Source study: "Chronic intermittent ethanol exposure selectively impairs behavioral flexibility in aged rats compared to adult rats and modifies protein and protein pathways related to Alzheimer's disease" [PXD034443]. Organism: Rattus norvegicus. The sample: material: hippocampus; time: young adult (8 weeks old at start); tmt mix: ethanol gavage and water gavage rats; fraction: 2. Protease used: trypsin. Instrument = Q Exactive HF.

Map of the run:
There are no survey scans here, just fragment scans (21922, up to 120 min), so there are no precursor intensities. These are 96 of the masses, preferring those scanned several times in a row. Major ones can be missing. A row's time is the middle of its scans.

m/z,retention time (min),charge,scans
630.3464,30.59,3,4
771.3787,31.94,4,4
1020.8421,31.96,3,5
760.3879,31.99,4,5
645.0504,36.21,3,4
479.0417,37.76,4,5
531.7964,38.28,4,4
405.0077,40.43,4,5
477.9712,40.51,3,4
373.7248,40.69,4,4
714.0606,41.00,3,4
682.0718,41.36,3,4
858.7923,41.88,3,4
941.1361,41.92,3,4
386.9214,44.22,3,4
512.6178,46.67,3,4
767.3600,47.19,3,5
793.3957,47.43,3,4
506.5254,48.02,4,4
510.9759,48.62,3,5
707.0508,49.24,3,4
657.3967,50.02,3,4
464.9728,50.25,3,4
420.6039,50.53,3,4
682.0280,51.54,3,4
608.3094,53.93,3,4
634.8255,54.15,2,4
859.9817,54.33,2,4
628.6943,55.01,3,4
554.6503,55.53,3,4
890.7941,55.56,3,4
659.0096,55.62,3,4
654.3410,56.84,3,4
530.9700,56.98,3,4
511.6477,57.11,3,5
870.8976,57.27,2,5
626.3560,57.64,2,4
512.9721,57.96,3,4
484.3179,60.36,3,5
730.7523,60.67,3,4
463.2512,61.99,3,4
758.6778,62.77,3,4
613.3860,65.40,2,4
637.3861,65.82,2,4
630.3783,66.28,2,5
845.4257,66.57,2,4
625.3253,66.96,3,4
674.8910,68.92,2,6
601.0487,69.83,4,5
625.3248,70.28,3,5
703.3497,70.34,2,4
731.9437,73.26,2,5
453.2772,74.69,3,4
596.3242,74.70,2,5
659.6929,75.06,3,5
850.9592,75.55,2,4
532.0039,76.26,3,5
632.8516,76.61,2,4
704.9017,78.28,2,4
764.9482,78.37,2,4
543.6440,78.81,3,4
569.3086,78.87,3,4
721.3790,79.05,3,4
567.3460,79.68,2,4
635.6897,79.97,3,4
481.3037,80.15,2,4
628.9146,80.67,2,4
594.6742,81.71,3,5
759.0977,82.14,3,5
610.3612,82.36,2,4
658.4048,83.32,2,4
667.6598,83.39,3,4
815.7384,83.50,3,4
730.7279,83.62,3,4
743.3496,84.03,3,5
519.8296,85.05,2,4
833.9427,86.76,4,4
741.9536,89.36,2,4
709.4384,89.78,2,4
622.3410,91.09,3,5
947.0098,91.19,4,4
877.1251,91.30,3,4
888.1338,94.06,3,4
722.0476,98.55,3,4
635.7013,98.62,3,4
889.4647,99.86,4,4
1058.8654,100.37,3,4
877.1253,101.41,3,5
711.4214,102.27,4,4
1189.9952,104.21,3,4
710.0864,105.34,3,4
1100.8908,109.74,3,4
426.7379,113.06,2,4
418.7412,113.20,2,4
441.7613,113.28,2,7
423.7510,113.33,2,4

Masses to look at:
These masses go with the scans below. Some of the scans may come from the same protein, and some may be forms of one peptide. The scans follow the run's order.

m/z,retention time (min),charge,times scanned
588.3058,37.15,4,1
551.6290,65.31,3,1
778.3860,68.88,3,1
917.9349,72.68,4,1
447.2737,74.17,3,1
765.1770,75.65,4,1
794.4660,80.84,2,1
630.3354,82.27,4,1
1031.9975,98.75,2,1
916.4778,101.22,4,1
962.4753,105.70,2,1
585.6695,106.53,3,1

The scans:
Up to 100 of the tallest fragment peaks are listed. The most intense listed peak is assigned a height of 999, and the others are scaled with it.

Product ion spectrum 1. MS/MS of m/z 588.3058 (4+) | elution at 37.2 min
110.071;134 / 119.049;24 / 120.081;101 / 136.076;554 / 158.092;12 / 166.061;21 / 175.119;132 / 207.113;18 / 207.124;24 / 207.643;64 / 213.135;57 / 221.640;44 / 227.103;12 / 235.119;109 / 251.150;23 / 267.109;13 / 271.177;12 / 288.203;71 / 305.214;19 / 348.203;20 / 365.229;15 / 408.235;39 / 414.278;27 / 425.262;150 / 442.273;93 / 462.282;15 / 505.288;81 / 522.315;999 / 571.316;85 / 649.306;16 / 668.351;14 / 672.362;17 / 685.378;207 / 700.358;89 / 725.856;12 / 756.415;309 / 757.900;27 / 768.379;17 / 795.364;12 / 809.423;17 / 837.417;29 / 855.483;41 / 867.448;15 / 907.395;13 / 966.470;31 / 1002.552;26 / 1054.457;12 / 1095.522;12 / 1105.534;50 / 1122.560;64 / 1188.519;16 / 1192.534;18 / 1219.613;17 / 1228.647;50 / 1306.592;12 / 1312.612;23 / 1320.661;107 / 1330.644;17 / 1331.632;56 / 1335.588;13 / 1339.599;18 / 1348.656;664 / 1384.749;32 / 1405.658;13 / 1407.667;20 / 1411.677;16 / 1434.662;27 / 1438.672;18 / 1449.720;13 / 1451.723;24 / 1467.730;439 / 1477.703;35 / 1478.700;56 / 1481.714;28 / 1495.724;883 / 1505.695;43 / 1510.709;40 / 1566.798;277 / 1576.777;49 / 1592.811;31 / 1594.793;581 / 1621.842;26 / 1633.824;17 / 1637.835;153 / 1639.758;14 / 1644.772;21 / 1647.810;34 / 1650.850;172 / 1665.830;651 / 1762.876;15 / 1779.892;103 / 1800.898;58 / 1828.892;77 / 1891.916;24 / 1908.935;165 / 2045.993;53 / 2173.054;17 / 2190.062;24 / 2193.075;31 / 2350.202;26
Fragment matches: 175.119 y1 | 288.203 y2 | 425.262 y3 | 213.135 y3++ | 522.315 y4 | 685.378 y5 | 756.415 y6 | 855.483 y7 | 1002.552 y8 | 1228.647 y10 | 1384.749 y11 | 1650.850 y13 | 1779.892 y14 | 1908.935 y15 | 442.273 b1 | 221.640 b1++ | 571.316 b2 | 700.358 b3 | 837.417 b4 | 1122.560 b6 | 1219.613 b7 | 1348.656 b8 | 1495.724 b9 | 1594.793 b10 | 1665.830 b11 | 1828.892 b12 | 158.092 y1-NH3 | 271.177 y2-NH3 | 408.235 y3-NH3 | 505.288 y4-NH3 | 668.351 y5-NH3 | 1633.824 y13-NH3 | 1762.876 y14-NH3 | 1891.916 y15-NH3 | 1105.534 b6-NH3 | 1330.644 b8-H2O | 1331.632 b8-NH3 | 1477.703 b9-H2O | 1478.700 b9-NH3 | 1576.777 b10-H2O | 1647.810 b11-H2O | 2045.993 b14-NH3 | 414.278 a1 | 672.362 a3 | 809.423 a4 | 1320.661 a8 | 1467.730 a9 | 1566.798 a10 | 1637.835 a11 | 1800.898 a12 | 2350.202 p | 207.124 int. PH-CO | 227.103 int. PE | 235.119 int. PH | 251.150 int. HL | 267.109 int. EH | 348.203 int. PHL | 110.071 H immonium | 120.081 F immonium | 136.076 Y immonium | 305.214 cleaved tag
Best hit: [TMTpro]-HEEHERPEFVAYPHLR, probability 99%
From: Cytochrome c oxidase subunit 6A1, mitochondrial (Cox6a1, P10818)

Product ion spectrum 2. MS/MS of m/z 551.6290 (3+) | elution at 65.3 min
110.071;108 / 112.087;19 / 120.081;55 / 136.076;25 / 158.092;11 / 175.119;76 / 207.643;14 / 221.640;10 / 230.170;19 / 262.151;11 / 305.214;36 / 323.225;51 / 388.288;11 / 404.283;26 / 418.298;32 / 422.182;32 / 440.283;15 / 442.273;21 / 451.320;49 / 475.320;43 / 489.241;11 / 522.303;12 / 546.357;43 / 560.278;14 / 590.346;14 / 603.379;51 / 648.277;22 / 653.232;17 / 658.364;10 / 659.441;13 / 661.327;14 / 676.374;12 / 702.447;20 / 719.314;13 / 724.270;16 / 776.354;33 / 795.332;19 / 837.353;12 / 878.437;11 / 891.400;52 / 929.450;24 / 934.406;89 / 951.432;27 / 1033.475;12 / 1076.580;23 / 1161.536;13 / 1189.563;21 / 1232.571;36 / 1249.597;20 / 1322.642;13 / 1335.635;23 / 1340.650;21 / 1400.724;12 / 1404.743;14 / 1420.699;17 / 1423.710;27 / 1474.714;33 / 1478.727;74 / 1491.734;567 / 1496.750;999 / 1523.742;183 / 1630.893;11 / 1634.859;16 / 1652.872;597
Fragment matches: no ion series assigned
Best hit: unassigned

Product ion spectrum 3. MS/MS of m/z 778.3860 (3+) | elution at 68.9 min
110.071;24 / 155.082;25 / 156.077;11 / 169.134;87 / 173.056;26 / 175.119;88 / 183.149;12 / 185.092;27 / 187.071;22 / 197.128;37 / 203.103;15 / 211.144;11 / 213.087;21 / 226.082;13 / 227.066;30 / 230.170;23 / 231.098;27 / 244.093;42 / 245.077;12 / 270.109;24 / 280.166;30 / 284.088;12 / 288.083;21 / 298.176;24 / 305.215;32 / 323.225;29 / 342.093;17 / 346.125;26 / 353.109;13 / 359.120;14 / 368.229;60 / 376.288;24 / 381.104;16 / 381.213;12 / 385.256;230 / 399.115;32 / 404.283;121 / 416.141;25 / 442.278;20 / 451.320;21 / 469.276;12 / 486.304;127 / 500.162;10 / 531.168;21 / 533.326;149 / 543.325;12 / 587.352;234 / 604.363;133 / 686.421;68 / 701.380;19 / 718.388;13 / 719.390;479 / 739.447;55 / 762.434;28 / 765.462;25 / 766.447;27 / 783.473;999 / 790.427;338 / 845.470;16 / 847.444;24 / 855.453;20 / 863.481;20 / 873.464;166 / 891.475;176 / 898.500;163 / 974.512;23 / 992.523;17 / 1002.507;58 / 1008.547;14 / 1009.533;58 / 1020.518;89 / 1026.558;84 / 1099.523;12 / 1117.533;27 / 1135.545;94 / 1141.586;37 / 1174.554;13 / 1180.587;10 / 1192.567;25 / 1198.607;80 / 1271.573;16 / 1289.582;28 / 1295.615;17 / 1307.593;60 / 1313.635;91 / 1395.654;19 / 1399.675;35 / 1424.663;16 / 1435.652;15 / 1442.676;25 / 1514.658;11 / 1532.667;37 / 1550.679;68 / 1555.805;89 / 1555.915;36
Fragment matches: 175.119 y1 | 385.256 y3 | 486.304 y4 | 587.352 y5 | 686.421 y6 | 783.473 y7 | 898.500 y8 | 1026.558 y9 | 1141.586 y10 | 1198.607 y11 | 1313.635 y12 | 1442.676 y13 | 404.283 b1 | 533.326 b2 | 604.363 b3 | 719.390 b4 | 790.427 b5 | 891.475 b6 | 1020.518 b7 | 1135.545 b8 | 1192.567 b9 | 1307.593 b10 | 1435.652 b11 | 1550.679 b12 | 368.229 y3-NH3 | 469.276 y4-NH3 | 765.462 y7-H2O | 766.447 y7-NH3 | 1008.547 y9-H2O | 1009.533 y9-NH3 | 1180.587 y11-H2O | 1295.615 y12-H2O | 1424.663 y13-H2O | 701.380 b4-H2O | 873.464 b6-H2O | 1002.507 b7-H2O | 1117.533 b8-H2O | 1174.554 b9-H2O | 1289.582 b10-H2O | 1532.667 b12-H2O | 376.288 a1 | 762.434 a5 | 863.481 a6 | 992.523 a7 | 169.134 int. PV-CO | 173.056 int. N[Deamidated]G | 183.149 int. PL-CO | 185.092 int. DP-CO | 187.071 int. AD | 197.128 int. PV | 203.103 int. TT | 211.144 int. PL | 213.087 int. DP | 227.066 int. EN[Deamidated]-H2O | 231.098 int. TE | 244.093 int. DQ | 245.077 int. EN[Deamidated] | 280.166 int. PVT-H2O | 288.083 int. N[Deamidated]GD | 298.176 int. PVT | 346.125 int. TEN[Deamidated] | 359.120 int. DQD | 416.141 int. N[Deamidated]GDQ | 305.215 cleaved tag
Best hit: [TMTpro]-VEADATEN[Deamidated]GDQDPVTTPLR, probability 99%
From: Bridge-like lipid transfer protein family member 3A (Bltp3a, A0A8I5ZTR4)

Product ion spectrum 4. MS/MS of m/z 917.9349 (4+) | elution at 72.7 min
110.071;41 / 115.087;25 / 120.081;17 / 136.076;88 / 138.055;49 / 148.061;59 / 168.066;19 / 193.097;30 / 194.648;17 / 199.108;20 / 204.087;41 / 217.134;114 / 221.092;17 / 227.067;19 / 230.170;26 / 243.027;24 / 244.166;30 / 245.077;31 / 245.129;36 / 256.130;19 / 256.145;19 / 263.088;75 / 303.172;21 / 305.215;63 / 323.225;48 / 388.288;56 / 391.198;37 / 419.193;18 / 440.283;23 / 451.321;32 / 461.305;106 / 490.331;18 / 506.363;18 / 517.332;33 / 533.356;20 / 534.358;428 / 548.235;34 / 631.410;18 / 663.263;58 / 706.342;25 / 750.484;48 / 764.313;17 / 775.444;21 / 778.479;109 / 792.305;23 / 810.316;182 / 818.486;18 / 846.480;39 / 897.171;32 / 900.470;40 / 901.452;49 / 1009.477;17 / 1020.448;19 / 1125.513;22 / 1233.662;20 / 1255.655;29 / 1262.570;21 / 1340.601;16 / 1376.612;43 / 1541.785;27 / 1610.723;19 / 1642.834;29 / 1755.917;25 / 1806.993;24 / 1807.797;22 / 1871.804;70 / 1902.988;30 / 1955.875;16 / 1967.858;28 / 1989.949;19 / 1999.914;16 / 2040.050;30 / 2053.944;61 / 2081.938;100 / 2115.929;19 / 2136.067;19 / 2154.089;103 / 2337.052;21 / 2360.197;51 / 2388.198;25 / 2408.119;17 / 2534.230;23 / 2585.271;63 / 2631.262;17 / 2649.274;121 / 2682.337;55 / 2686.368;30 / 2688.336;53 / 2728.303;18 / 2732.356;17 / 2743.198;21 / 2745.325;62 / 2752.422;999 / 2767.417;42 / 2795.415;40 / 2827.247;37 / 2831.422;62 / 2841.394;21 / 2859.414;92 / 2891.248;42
Fragment matches: 148.061 y1 | 263.088 y2 | 810.316 y7 | 1020.448 y9 | 2891.248 y25 | 534.358 b2 | 631.410 b3 | 778.479 b4 | 1233.662 b8 | 1541.785 b11 | 1642.834 b12 | 1755.917 b13 | 1902.988 b14 | 2040.050 b15 | 2154.089 b16 | 2388.198 b18 | 2649.274 b20 | 2859.414 b22 | 245.077 y2-H2O | 792.305 y7-H2O | 2827.247 y25-CH4SO | 517.332 b2-NH3 | 2136.067 b16-H2O | 2585.271 b20-CH4SO | 2631.262 b20-H2O | 2682.337 b21-CH4SO | 2728.303 b21-H2O | 2795.415 b22-CH4SO | 2841.394 b22-H2O | 506.363 a2 | 750.484 a4 | 2360.197 a18 | 2831.422 a22 | 256.130 int. PTG | 419.193 int. PTGY | 548.235 int. PTGYE | 663.263 int. PTGYED | 110.071 H immonium | 120.081 F immonium | 136.076 Y immonium | 305.215 cleaved tag
Best hit: TK[TMTpro]PFPWGDGNHTLFHNPHM[Oxidation]NPLPTGYEDE, probability 90%; or TK[TMTpro]PFPWGDGNHTLFHNP[Oxidation]HMNPLPTGYEDE, probability 5%
The fragments leave the site open.
From: Cytochrome c oxidase subunit 6A1, mitochondrial (Cox6a1, P10818)

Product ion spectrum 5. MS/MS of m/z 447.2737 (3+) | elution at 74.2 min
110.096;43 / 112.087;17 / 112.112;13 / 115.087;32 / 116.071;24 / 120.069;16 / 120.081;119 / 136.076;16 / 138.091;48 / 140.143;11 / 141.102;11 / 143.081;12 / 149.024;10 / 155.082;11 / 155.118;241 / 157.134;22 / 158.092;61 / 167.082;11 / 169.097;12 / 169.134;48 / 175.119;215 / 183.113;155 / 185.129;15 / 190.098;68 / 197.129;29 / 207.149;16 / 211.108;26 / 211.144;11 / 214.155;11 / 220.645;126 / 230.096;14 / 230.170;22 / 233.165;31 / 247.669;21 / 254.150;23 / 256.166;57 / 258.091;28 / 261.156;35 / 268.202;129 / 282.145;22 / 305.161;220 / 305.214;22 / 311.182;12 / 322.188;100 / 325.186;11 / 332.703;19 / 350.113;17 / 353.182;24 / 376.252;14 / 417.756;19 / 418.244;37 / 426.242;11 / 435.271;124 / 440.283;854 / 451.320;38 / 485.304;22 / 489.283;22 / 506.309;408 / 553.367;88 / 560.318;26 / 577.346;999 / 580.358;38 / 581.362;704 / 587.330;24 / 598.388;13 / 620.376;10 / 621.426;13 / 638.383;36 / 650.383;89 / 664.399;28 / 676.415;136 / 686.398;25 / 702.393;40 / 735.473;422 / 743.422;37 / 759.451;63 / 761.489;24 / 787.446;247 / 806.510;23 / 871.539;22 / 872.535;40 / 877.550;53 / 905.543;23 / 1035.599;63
Fragment matches: 175.119 y1 | 322.188 y2 | 435.271 y3 | 759.451 y6 | 872.535 y7 | 581.362 b2 | 905.543 b5 | 158.092 y1-NH3 | 305.161 y2-NH3 | 418.244 y3-NH3 | 440.283 a1 | 553.367 a2 | 877.550 a5 | 325.186 int. LNP | 112.087 R-NH3 immonium | 120.081 F immonium | 136.076 Y immonium | 305.214 cleaved tag
Best hit: [TMTpro]-YILNPLFR, probability 95%
From: Zinc finger CCCH-type antiviral protein 1 (Zc3hav1, Q8K3Y6)

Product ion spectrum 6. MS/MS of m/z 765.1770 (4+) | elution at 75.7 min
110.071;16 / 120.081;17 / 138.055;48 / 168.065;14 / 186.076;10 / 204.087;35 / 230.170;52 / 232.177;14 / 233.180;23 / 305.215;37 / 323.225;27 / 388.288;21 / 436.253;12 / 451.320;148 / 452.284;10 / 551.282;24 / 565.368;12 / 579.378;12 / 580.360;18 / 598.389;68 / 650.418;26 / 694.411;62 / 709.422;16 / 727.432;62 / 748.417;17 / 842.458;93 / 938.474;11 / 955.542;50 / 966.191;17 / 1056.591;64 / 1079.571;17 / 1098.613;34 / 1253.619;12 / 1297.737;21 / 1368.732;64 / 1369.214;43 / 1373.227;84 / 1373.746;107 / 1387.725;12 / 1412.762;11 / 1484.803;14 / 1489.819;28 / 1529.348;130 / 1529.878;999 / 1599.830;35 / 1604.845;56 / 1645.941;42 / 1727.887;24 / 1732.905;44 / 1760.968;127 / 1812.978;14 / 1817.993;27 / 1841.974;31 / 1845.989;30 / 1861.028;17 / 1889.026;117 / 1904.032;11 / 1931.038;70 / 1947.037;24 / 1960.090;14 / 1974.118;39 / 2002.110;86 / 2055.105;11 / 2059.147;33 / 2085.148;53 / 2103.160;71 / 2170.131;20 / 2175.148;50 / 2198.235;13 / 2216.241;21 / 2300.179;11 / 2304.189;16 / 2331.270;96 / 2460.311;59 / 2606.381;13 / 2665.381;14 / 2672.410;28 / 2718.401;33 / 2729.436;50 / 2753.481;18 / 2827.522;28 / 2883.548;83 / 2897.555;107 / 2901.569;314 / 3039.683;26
Fragment matches: 451.320 y1 | 598.389 y2 | 727.432 y3 | 842.458 y4 | 955.542 y5 | 1056.591 y6 | 1297.737 y8 | 1412.762 y9 | 1960.090 y11 | 436.253 b1 | 551.282 b2 | 1098.613 b4 | 1645.941 b6 | 1760.968 b7 | 1889.026 b8 | 2002.110 b9 | 2103.160 b10 | 2216.241 b11 | 2331.270 b12 | 2460.311 b13 | 709.422 y3-H2O | 2085.148 b10-H2O | 2198.235 b11-H2O | 1861.028 a8 | 1974.118 a9 | 1529.348 p++ | 120.081 F immonium | 305.215 cleaved tag
Best hit: [TMTpro]-MDK[TMTpro]N[Deamidated]K[TMTpro]DDQITLDEFK[TMTpro], probability 99%
From: Visinin-like protein 1 (Vsnl1, P62762)

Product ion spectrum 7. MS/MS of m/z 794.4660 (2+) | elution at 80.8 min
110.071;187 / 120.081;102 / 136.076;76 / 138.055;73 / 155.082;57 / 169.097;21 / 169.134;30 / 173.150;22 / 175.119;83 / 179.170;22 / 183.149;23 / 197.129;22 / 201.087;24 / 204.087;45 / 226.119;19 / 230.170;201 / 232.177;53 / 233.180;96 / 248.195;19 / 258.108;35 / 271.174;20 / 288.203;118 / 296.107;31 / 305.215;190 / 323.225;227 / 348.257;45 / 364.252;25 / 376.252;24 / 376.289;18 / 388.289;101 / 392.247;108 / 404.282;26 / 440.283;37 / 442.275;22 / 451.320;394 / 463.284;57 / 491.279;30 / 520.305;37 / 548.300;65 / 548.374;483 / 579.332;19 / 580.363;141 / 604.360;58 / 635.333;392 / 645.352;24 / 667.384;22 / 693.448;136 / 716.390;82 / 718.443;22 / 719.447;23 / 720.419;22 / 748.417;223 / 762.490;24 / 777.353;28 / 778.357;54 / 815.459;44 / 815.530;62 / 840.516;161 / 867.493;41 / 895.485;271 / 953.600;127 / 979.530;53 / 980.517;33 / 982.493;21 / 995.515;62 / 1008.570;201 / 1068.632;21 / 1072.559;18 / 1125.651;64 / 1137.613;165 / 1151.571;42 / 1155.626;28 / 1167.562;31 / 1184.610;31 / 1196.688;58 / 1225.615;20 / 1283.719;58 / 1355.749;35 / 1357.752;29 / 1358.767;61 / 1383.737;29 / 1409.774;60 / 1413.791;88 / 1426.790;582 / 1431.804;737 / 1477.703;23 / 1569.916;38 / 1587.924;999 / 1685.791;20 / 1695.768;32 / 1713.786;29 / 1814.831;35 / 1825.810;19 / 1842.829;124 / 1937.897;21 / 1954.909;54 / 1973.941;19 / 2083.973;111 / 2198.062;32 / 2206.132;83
Fragment matches: 451.320 y1 | 580.363 y2 | 693.448 y3 | 840.516 y4 | 953.600 y5 | 1068.632 y6 | 1125.651 y7 | 1196.688 y8 | 392.247 b1 | 463.284 b2 | 520.305 b3 | 635.333 b4 | 748.417 b5 | 895.485 b6 | 1008.570 b7 | 1137.613 b8 | 364.252 a1 | 720.419 a5 | 867.493 a6 | 1587.924 p | 120.081 F immonium | 305.215 cleaved tag
Best hit: [TMTpro]-SAGDIFLEK[TMTpro], probability 99%
From: AP-3 complex subunit mu-2 (Ap3m2, P53678)

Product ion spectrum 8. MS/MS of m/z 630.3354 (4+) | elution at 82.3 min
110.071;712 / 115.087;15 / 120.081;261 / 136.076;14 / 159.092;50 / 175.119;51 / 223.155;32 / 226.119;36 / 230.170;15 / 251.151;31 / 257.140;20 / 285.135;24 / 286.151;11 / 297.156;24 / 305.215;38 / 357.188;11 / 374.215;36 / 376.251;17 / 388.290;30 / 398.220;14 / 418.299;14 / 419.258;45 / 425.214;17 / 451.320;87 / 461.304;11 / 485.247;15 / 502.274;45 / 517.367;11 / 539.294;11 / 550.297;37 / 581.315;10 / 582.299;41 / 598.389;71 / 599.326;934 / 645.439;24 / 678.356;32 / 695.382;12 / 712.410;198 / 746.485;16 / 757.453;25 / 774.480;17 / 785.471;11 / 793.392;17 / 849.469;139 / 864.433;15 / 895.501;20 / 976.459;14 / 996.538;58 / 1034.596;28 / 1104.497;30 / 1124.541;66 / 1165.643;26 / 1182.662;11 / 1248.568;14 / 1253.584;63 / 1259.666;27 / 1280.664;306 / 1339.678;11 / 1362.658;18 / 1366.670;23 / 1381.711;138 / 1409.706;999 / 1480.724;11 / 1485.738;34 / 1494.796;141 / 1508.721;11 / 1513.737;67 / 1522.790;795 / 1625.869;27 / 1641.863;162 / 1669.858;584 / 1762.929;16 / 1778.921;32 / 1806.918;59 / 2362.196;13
Fragment matches: 175.119 y1 | 374.215 y3 | 502.274 y4 | 599.326 y5 | 712.410 y6 | 849.469 y7 | 996.538 y8 | 376.251 b1 | 645.439 b3 | 774.480 b4 | 1034.596 b6 | 1165.643 b7 | 1280.664 b8 | 1409.706 b9 | 1522.790 b10 | 1669.858 b11 | 1806.918 b12 | 286.151 y2-NH3 | 357.188 y3-NH3 | 485.247 y4-NH3 | 695.382 y6-NH3 | 757.453 b4-NH3 | 746.485 a4 | 1381.711 a9 | 1494.796 a10 | 1641.863 a11 | 1778.921 a12 | 1259.666 p++ | 223.155 int. HL-CO | 226.119 int. PQ | 251.151 int. HL | 257.140 int. FH-CO | 285.135 int. FH | 297.156 int. PQA | 398.220 int. IFH | 425.214 int. PQAQ | 110.071 H immonium | 120.081 F immonium | 136.076 Y immonium | 305.215 cleaved tag
Best hit: [TMTpro]-ALREPYMDEIFHLPQAQR, probability 99%
From: Dol-P-Glc:Glc(2)Man(9)GlcNAc(2)-PP-Dol alpha-1,2-glucosyltransferase (Alg10b, O88788)

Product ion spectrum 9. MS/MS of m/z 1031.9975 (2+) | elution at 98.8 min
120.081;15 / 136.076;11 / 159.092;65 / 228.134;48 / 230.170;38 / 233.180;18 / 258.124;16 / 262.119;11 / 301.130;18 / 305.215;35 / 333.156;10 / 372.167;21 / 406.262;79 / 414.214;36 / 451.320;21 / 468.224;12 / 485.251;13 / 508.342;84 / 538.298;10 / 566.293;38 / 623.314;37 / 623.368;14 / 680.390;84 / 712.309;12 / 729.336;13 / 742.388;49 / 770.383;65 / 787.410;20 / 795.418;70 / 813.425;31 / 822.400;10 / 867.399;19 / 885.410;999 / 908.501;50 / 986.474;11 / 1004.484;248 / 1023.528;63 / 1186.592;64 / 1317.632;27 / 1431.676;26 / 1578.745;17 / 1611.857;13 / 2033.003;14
Fragment matches: 451.320 y1 | 508.342 y2 | 623.368 y3 | 680.390 y4 | 795.418 y5 | 908.501 y6 | 1023.528 y7 | 1186.592 y8 | 1317.632 y9 | 1431.676 y10 | 1578.745 y11 | 228.134 b2 | 414.214 b3 | 485.251 b4 | 468.224 b4-NH3 | 729.336 b6-NH3 | 333.156 int. AFN | 372.167 int. NWA | 120.081 F immonium | 136.076 Y immonium | 159.092 W immonium | 305.215 cleaved tag
Best hit: LNWAFNMYDLDGDGK[TMTpro], probability 99%
From: Visinin-like protein 1 (Vsnl1, P62762)

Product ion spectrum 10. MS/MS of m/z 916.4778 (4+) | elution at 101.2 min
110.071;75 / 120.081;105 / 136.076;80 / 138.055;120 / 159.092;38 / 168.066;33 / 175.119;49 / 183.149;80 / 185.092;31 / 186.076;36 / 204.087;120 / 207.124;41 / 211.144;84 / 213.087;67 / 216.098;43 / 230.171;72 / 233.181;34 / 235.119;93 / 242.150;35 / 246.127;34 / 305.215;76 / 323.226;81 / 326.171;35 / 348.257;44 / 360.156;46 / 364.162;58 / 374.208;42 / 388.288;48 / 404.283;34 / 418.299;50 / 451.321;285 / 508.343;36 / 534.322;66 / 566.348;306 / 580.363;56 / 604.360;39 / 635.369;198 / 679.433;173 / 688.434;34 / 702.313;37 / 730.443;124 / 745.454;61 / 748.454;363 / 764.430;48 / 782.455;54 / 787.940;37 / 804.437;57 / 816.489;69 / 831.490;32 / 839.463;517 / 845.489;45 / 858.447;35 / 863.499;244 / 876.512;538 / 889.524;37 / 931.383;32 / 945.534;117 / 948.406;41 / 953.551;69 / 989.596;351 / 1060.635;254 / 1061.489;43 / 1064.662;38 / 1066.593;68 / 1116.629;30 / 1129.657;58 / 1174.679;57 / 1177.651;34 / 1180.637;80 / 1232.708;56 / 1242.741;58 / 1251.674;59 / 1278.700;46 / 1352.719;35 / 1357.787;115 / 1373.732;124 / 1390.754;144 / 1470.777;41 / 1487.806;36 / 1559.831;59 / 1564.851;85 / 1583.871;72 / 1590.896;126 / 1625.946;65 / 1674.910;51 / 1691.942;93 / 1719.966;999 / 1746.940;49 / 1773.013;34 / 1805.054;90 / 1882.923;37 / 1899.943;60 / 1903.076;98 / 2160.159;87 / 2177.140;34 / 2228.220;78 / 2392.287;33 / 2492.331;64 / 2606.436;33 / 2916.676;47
Fragment matches: 451.321 y1 | 566.348 y2 | 679.433 y3 | 839.463 y4 | 1066.593 y6 | 1180.637 y7 | 1251.674 y8 | 1352.719 y9 | 1899.943 y14 | 534.322 b2 | 635.369 b3 | 748.454 b4 | 876.512 b5 | 989.596 b6 | 1060.635 b7 | 1174.679 b8 | 1390.754 b10 | 1487.806 b11 | 1882.923 y14-NH3 | 730.443 b4-H2O | 1373.732 b10-NH3 | 1470.777 b11-NH3 | 1583.871 b12-NH3 | 1746.940 b13-NH3 | 183.149 int. PL-CO | 185.092 int. DP-CO | 211.144 int. PL | 213.087 int. DP | 216.098 int. NT | 242.150 int. LQ | 326.171 int. DPL | 360.156 int. PDF | 374.208 int. PLY | 120.081 F immonium | 136.076 Y immonium | 305.215 cleaved tag
Best hit: [TMTpro]-TQTLQLANTDPLYPDFSTTANNIC[Carbamidomethyl]IDK[TMTpro], probability 99%
From: N-acetylgalactosamine kinase (Galk2, Q5XIG6)

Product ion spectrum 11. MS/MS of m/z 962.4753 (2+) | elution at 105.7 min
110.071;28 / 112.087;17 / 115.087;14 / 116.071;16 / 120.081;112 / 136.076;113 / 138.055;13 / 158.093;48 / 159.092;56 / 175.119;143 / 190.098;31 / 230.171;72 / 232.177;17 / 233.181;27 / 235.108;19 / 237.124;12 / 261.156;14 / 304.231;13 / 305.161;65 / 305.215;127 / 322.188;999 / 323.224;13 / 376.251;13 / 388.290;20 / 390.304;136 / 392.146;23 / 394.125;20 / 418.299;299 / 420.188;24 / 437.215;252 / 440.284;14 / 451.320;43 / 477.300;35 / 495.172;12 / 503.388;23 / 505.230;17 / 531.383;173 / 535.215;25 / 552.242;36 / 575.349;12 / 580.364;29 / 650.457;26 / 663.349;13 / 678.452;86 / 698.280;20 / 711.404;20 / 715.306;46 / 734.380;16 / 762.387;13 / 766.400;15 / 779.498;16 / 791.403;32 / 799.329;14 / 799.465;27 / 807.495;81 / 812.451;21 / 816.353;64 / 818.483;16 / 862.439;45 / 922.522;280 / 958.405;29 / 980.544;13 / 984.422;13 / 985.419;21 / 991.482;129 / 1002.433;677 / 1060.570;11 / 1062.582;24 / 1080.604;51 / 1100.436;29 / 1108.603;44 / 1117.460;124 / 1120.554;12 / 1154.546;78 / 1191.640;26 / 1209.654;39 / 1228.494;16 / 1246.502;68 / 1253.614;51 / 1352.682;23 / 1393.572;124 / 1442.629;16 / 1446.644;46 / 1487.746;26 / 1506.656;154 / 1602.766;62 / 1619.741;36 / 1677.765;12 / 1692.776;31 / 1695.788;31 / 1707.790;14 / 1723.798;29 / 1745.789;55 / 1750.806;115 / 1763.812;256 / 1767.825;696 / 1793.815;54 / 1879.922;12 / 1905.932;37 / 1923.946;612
Fragment matches: 175.119 y1 | 322.188 y2 | 437.215 y3 | 552.242 y4 | 715.306 y5 | 816.353 y6 | 1002.433 y7 | 1117.460 y8 | 1246.502 y9 | 1393.572 y10 | 1506.656 y11 | 418.299 b1 | 531.383 b2 | 678.452 b3 | 807.495 b4 | 922.522 b5 | 1108.603 b6 | 1209.654 b7 | 1487.746 b9 | 1602.766 b10 | 158.093 y1-NH3 | 305.161 y2-NH3 | 420.188 y3-NH3 | 535.215 y4-NH3 | 698.280 y5-NH3 | 799.329 y6-NH3 | 984.422 y7-H2O | 1100.436 y8-NH3 | 1228.494 y9-H2O | 1191.640 b7-H2O | 390.304 a1 | 503.388 a2 | 650.457 a3 | 779.498 a4 | 1080.604 a6 | 1923.946 p | 392.146 int. FED | 394.125 int. YDD | 495.172 int. TYDD | 505.230 int. LFED | 112.087 R-NH3 immonium | 120.081 F immonium | 136.076 Y immonium | 159.092 W immonium | 305.215 cleaved tag
Best hit: [TMTpro]-LLFEDWTYDDFR, probability 99%
From: Chitinase domain-containing protein 1 (Chid1, A0JPQ9)

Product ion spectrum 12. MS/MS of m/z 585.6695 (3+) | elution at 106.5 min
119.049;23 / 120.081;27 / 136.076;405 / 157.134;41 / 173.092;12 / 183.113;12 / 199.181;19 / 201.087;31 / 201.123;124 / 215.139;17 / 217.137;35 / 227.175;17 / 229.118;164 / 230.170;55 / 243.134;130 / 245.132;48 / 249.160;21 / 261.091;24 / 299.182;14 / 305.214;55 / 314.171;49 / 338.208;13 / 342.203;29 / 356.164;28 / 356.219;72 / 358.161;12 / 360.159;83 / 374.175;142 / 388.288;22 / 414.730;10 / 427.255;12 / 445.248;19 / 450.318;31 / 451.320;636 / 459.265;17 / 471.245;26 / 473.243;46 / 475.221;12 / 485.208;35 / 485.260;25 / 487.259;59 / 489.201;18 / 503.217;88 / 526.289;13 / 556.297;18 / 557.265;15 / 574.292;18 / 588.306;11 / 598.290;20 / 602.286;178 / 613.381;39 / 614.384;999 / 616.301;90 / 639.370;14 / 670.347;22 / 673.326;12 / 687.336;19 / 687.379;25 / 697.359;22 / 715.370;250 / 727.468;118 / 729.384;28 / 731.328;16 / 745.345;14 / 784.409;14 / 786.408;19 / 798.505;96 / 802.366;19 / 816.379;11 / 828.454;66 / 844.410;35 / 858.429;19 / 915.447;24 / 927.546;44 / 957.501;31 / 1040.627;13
Fragment matches: 451.320 y1 | 614.384 y2 | 727.468 y3 | 798.505 y4 | 927.546 y5 | 1040.627 y6 | 229.118 b2 | 360.159 b3 | 473.243 b4 | 602.286 b5 | 715.370 b6 | 828.454 b7 | 957.501 b8 | 299.182 y2-NH3++ | 697.359 b6-H2O | 201.123 a2 | 445.248 a4 | 574.292 a5 | 687.379 a6 | 173.092 int. EA-CO | 199.181 int. II-CO | 201.087 int. EA | 215.139 int. LE-CO | 217.137 int. ML-CO | 227.175 int. II | 243.134 int. LE | 245.132 int. ML | 261.091 int. EM | 314.171 int. IEA | 338.208 int. LEI-H2O | 356.164 int. EML-H2O | 356.219 int. LEI | 374.175 int. EML | 427.255 int. IIEA | 485.260 int. EIIE | 487.259 int. MLEI | 503.217 int. EMLE | 136.076 Y immonium | 305.214 cleaved tag
Best hit: VEMLEIIEAIYK[TMTpro], probability 99%
From: Visinin-like protein 1 (Vsnl1, P62762)

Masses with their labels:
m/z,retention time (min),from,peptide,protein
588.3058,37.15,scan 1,[TMTpro]-HEEHERPEFVAYPHLR,Cox6a1
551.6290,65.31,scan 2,no label,-
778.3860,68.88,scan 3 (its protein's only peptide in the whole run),[TMTpro]-VEADATEN[Deamidated]GDQDPVTTPLR,Bltp3a (rests on one peptide)
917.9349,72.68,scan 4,TK[TMTpro]PFPWGDGNHTLFHNPHM[Oxidation]NPLPTGYEDE (site uncertain),Cox6a1
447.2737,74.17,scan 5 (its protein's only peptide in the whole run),[TMTpro]-YILNPLFR,Zc3hav1 (rests on one peptide)
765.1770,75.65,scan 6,[TMTpro]-MDK[TMTpro]N[Deamidated]K[TMTpro]DDQITLDEFK[TMTpro],Vsnl1
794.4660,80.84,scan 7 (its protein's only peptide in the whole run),[TMTpro]-SAGDIFLEK[TMTpro],Ap3m2 (rests on one peptide)
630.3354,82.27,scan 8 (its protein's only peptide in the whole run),[TMTpro]-ALREPYMDEIFHLPQAQR,Alg10b (rests on one peptide)
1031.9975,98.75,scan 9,LNWAFNMYDLDGDGK[TMTpro],Vsnl1
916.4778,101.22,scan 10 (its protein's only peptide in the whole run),[TMTpro]-TQTLQLANTDPLYPDFSTTANNIC[Carbamidomethyl]IDK[TMTpro],Galk2 (rests on one peptide)
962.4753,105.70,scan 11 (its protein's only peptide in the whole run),[TMTpro]-LLFEDWTYDDFR,Chid1 (rests on one peptide)
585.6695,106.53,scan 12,VEMLEIIEAIYK[TMTpro],Vsnl1

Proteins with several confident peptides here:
- Scans 1 and 4: 2 peptides of Cytochrome c oxidase subunit 6A1, mitochondrial (Cox6a1, P10818). These scans cover residues 65-80 and 83-111 of its 111 residues.
- Scans 6, 9 and 12: 3 peptides of Visinin-like protein 1 (Vsnl1, P62762). These scans cover residues 101-115, 119-130 and 158-172 of its 191 residues.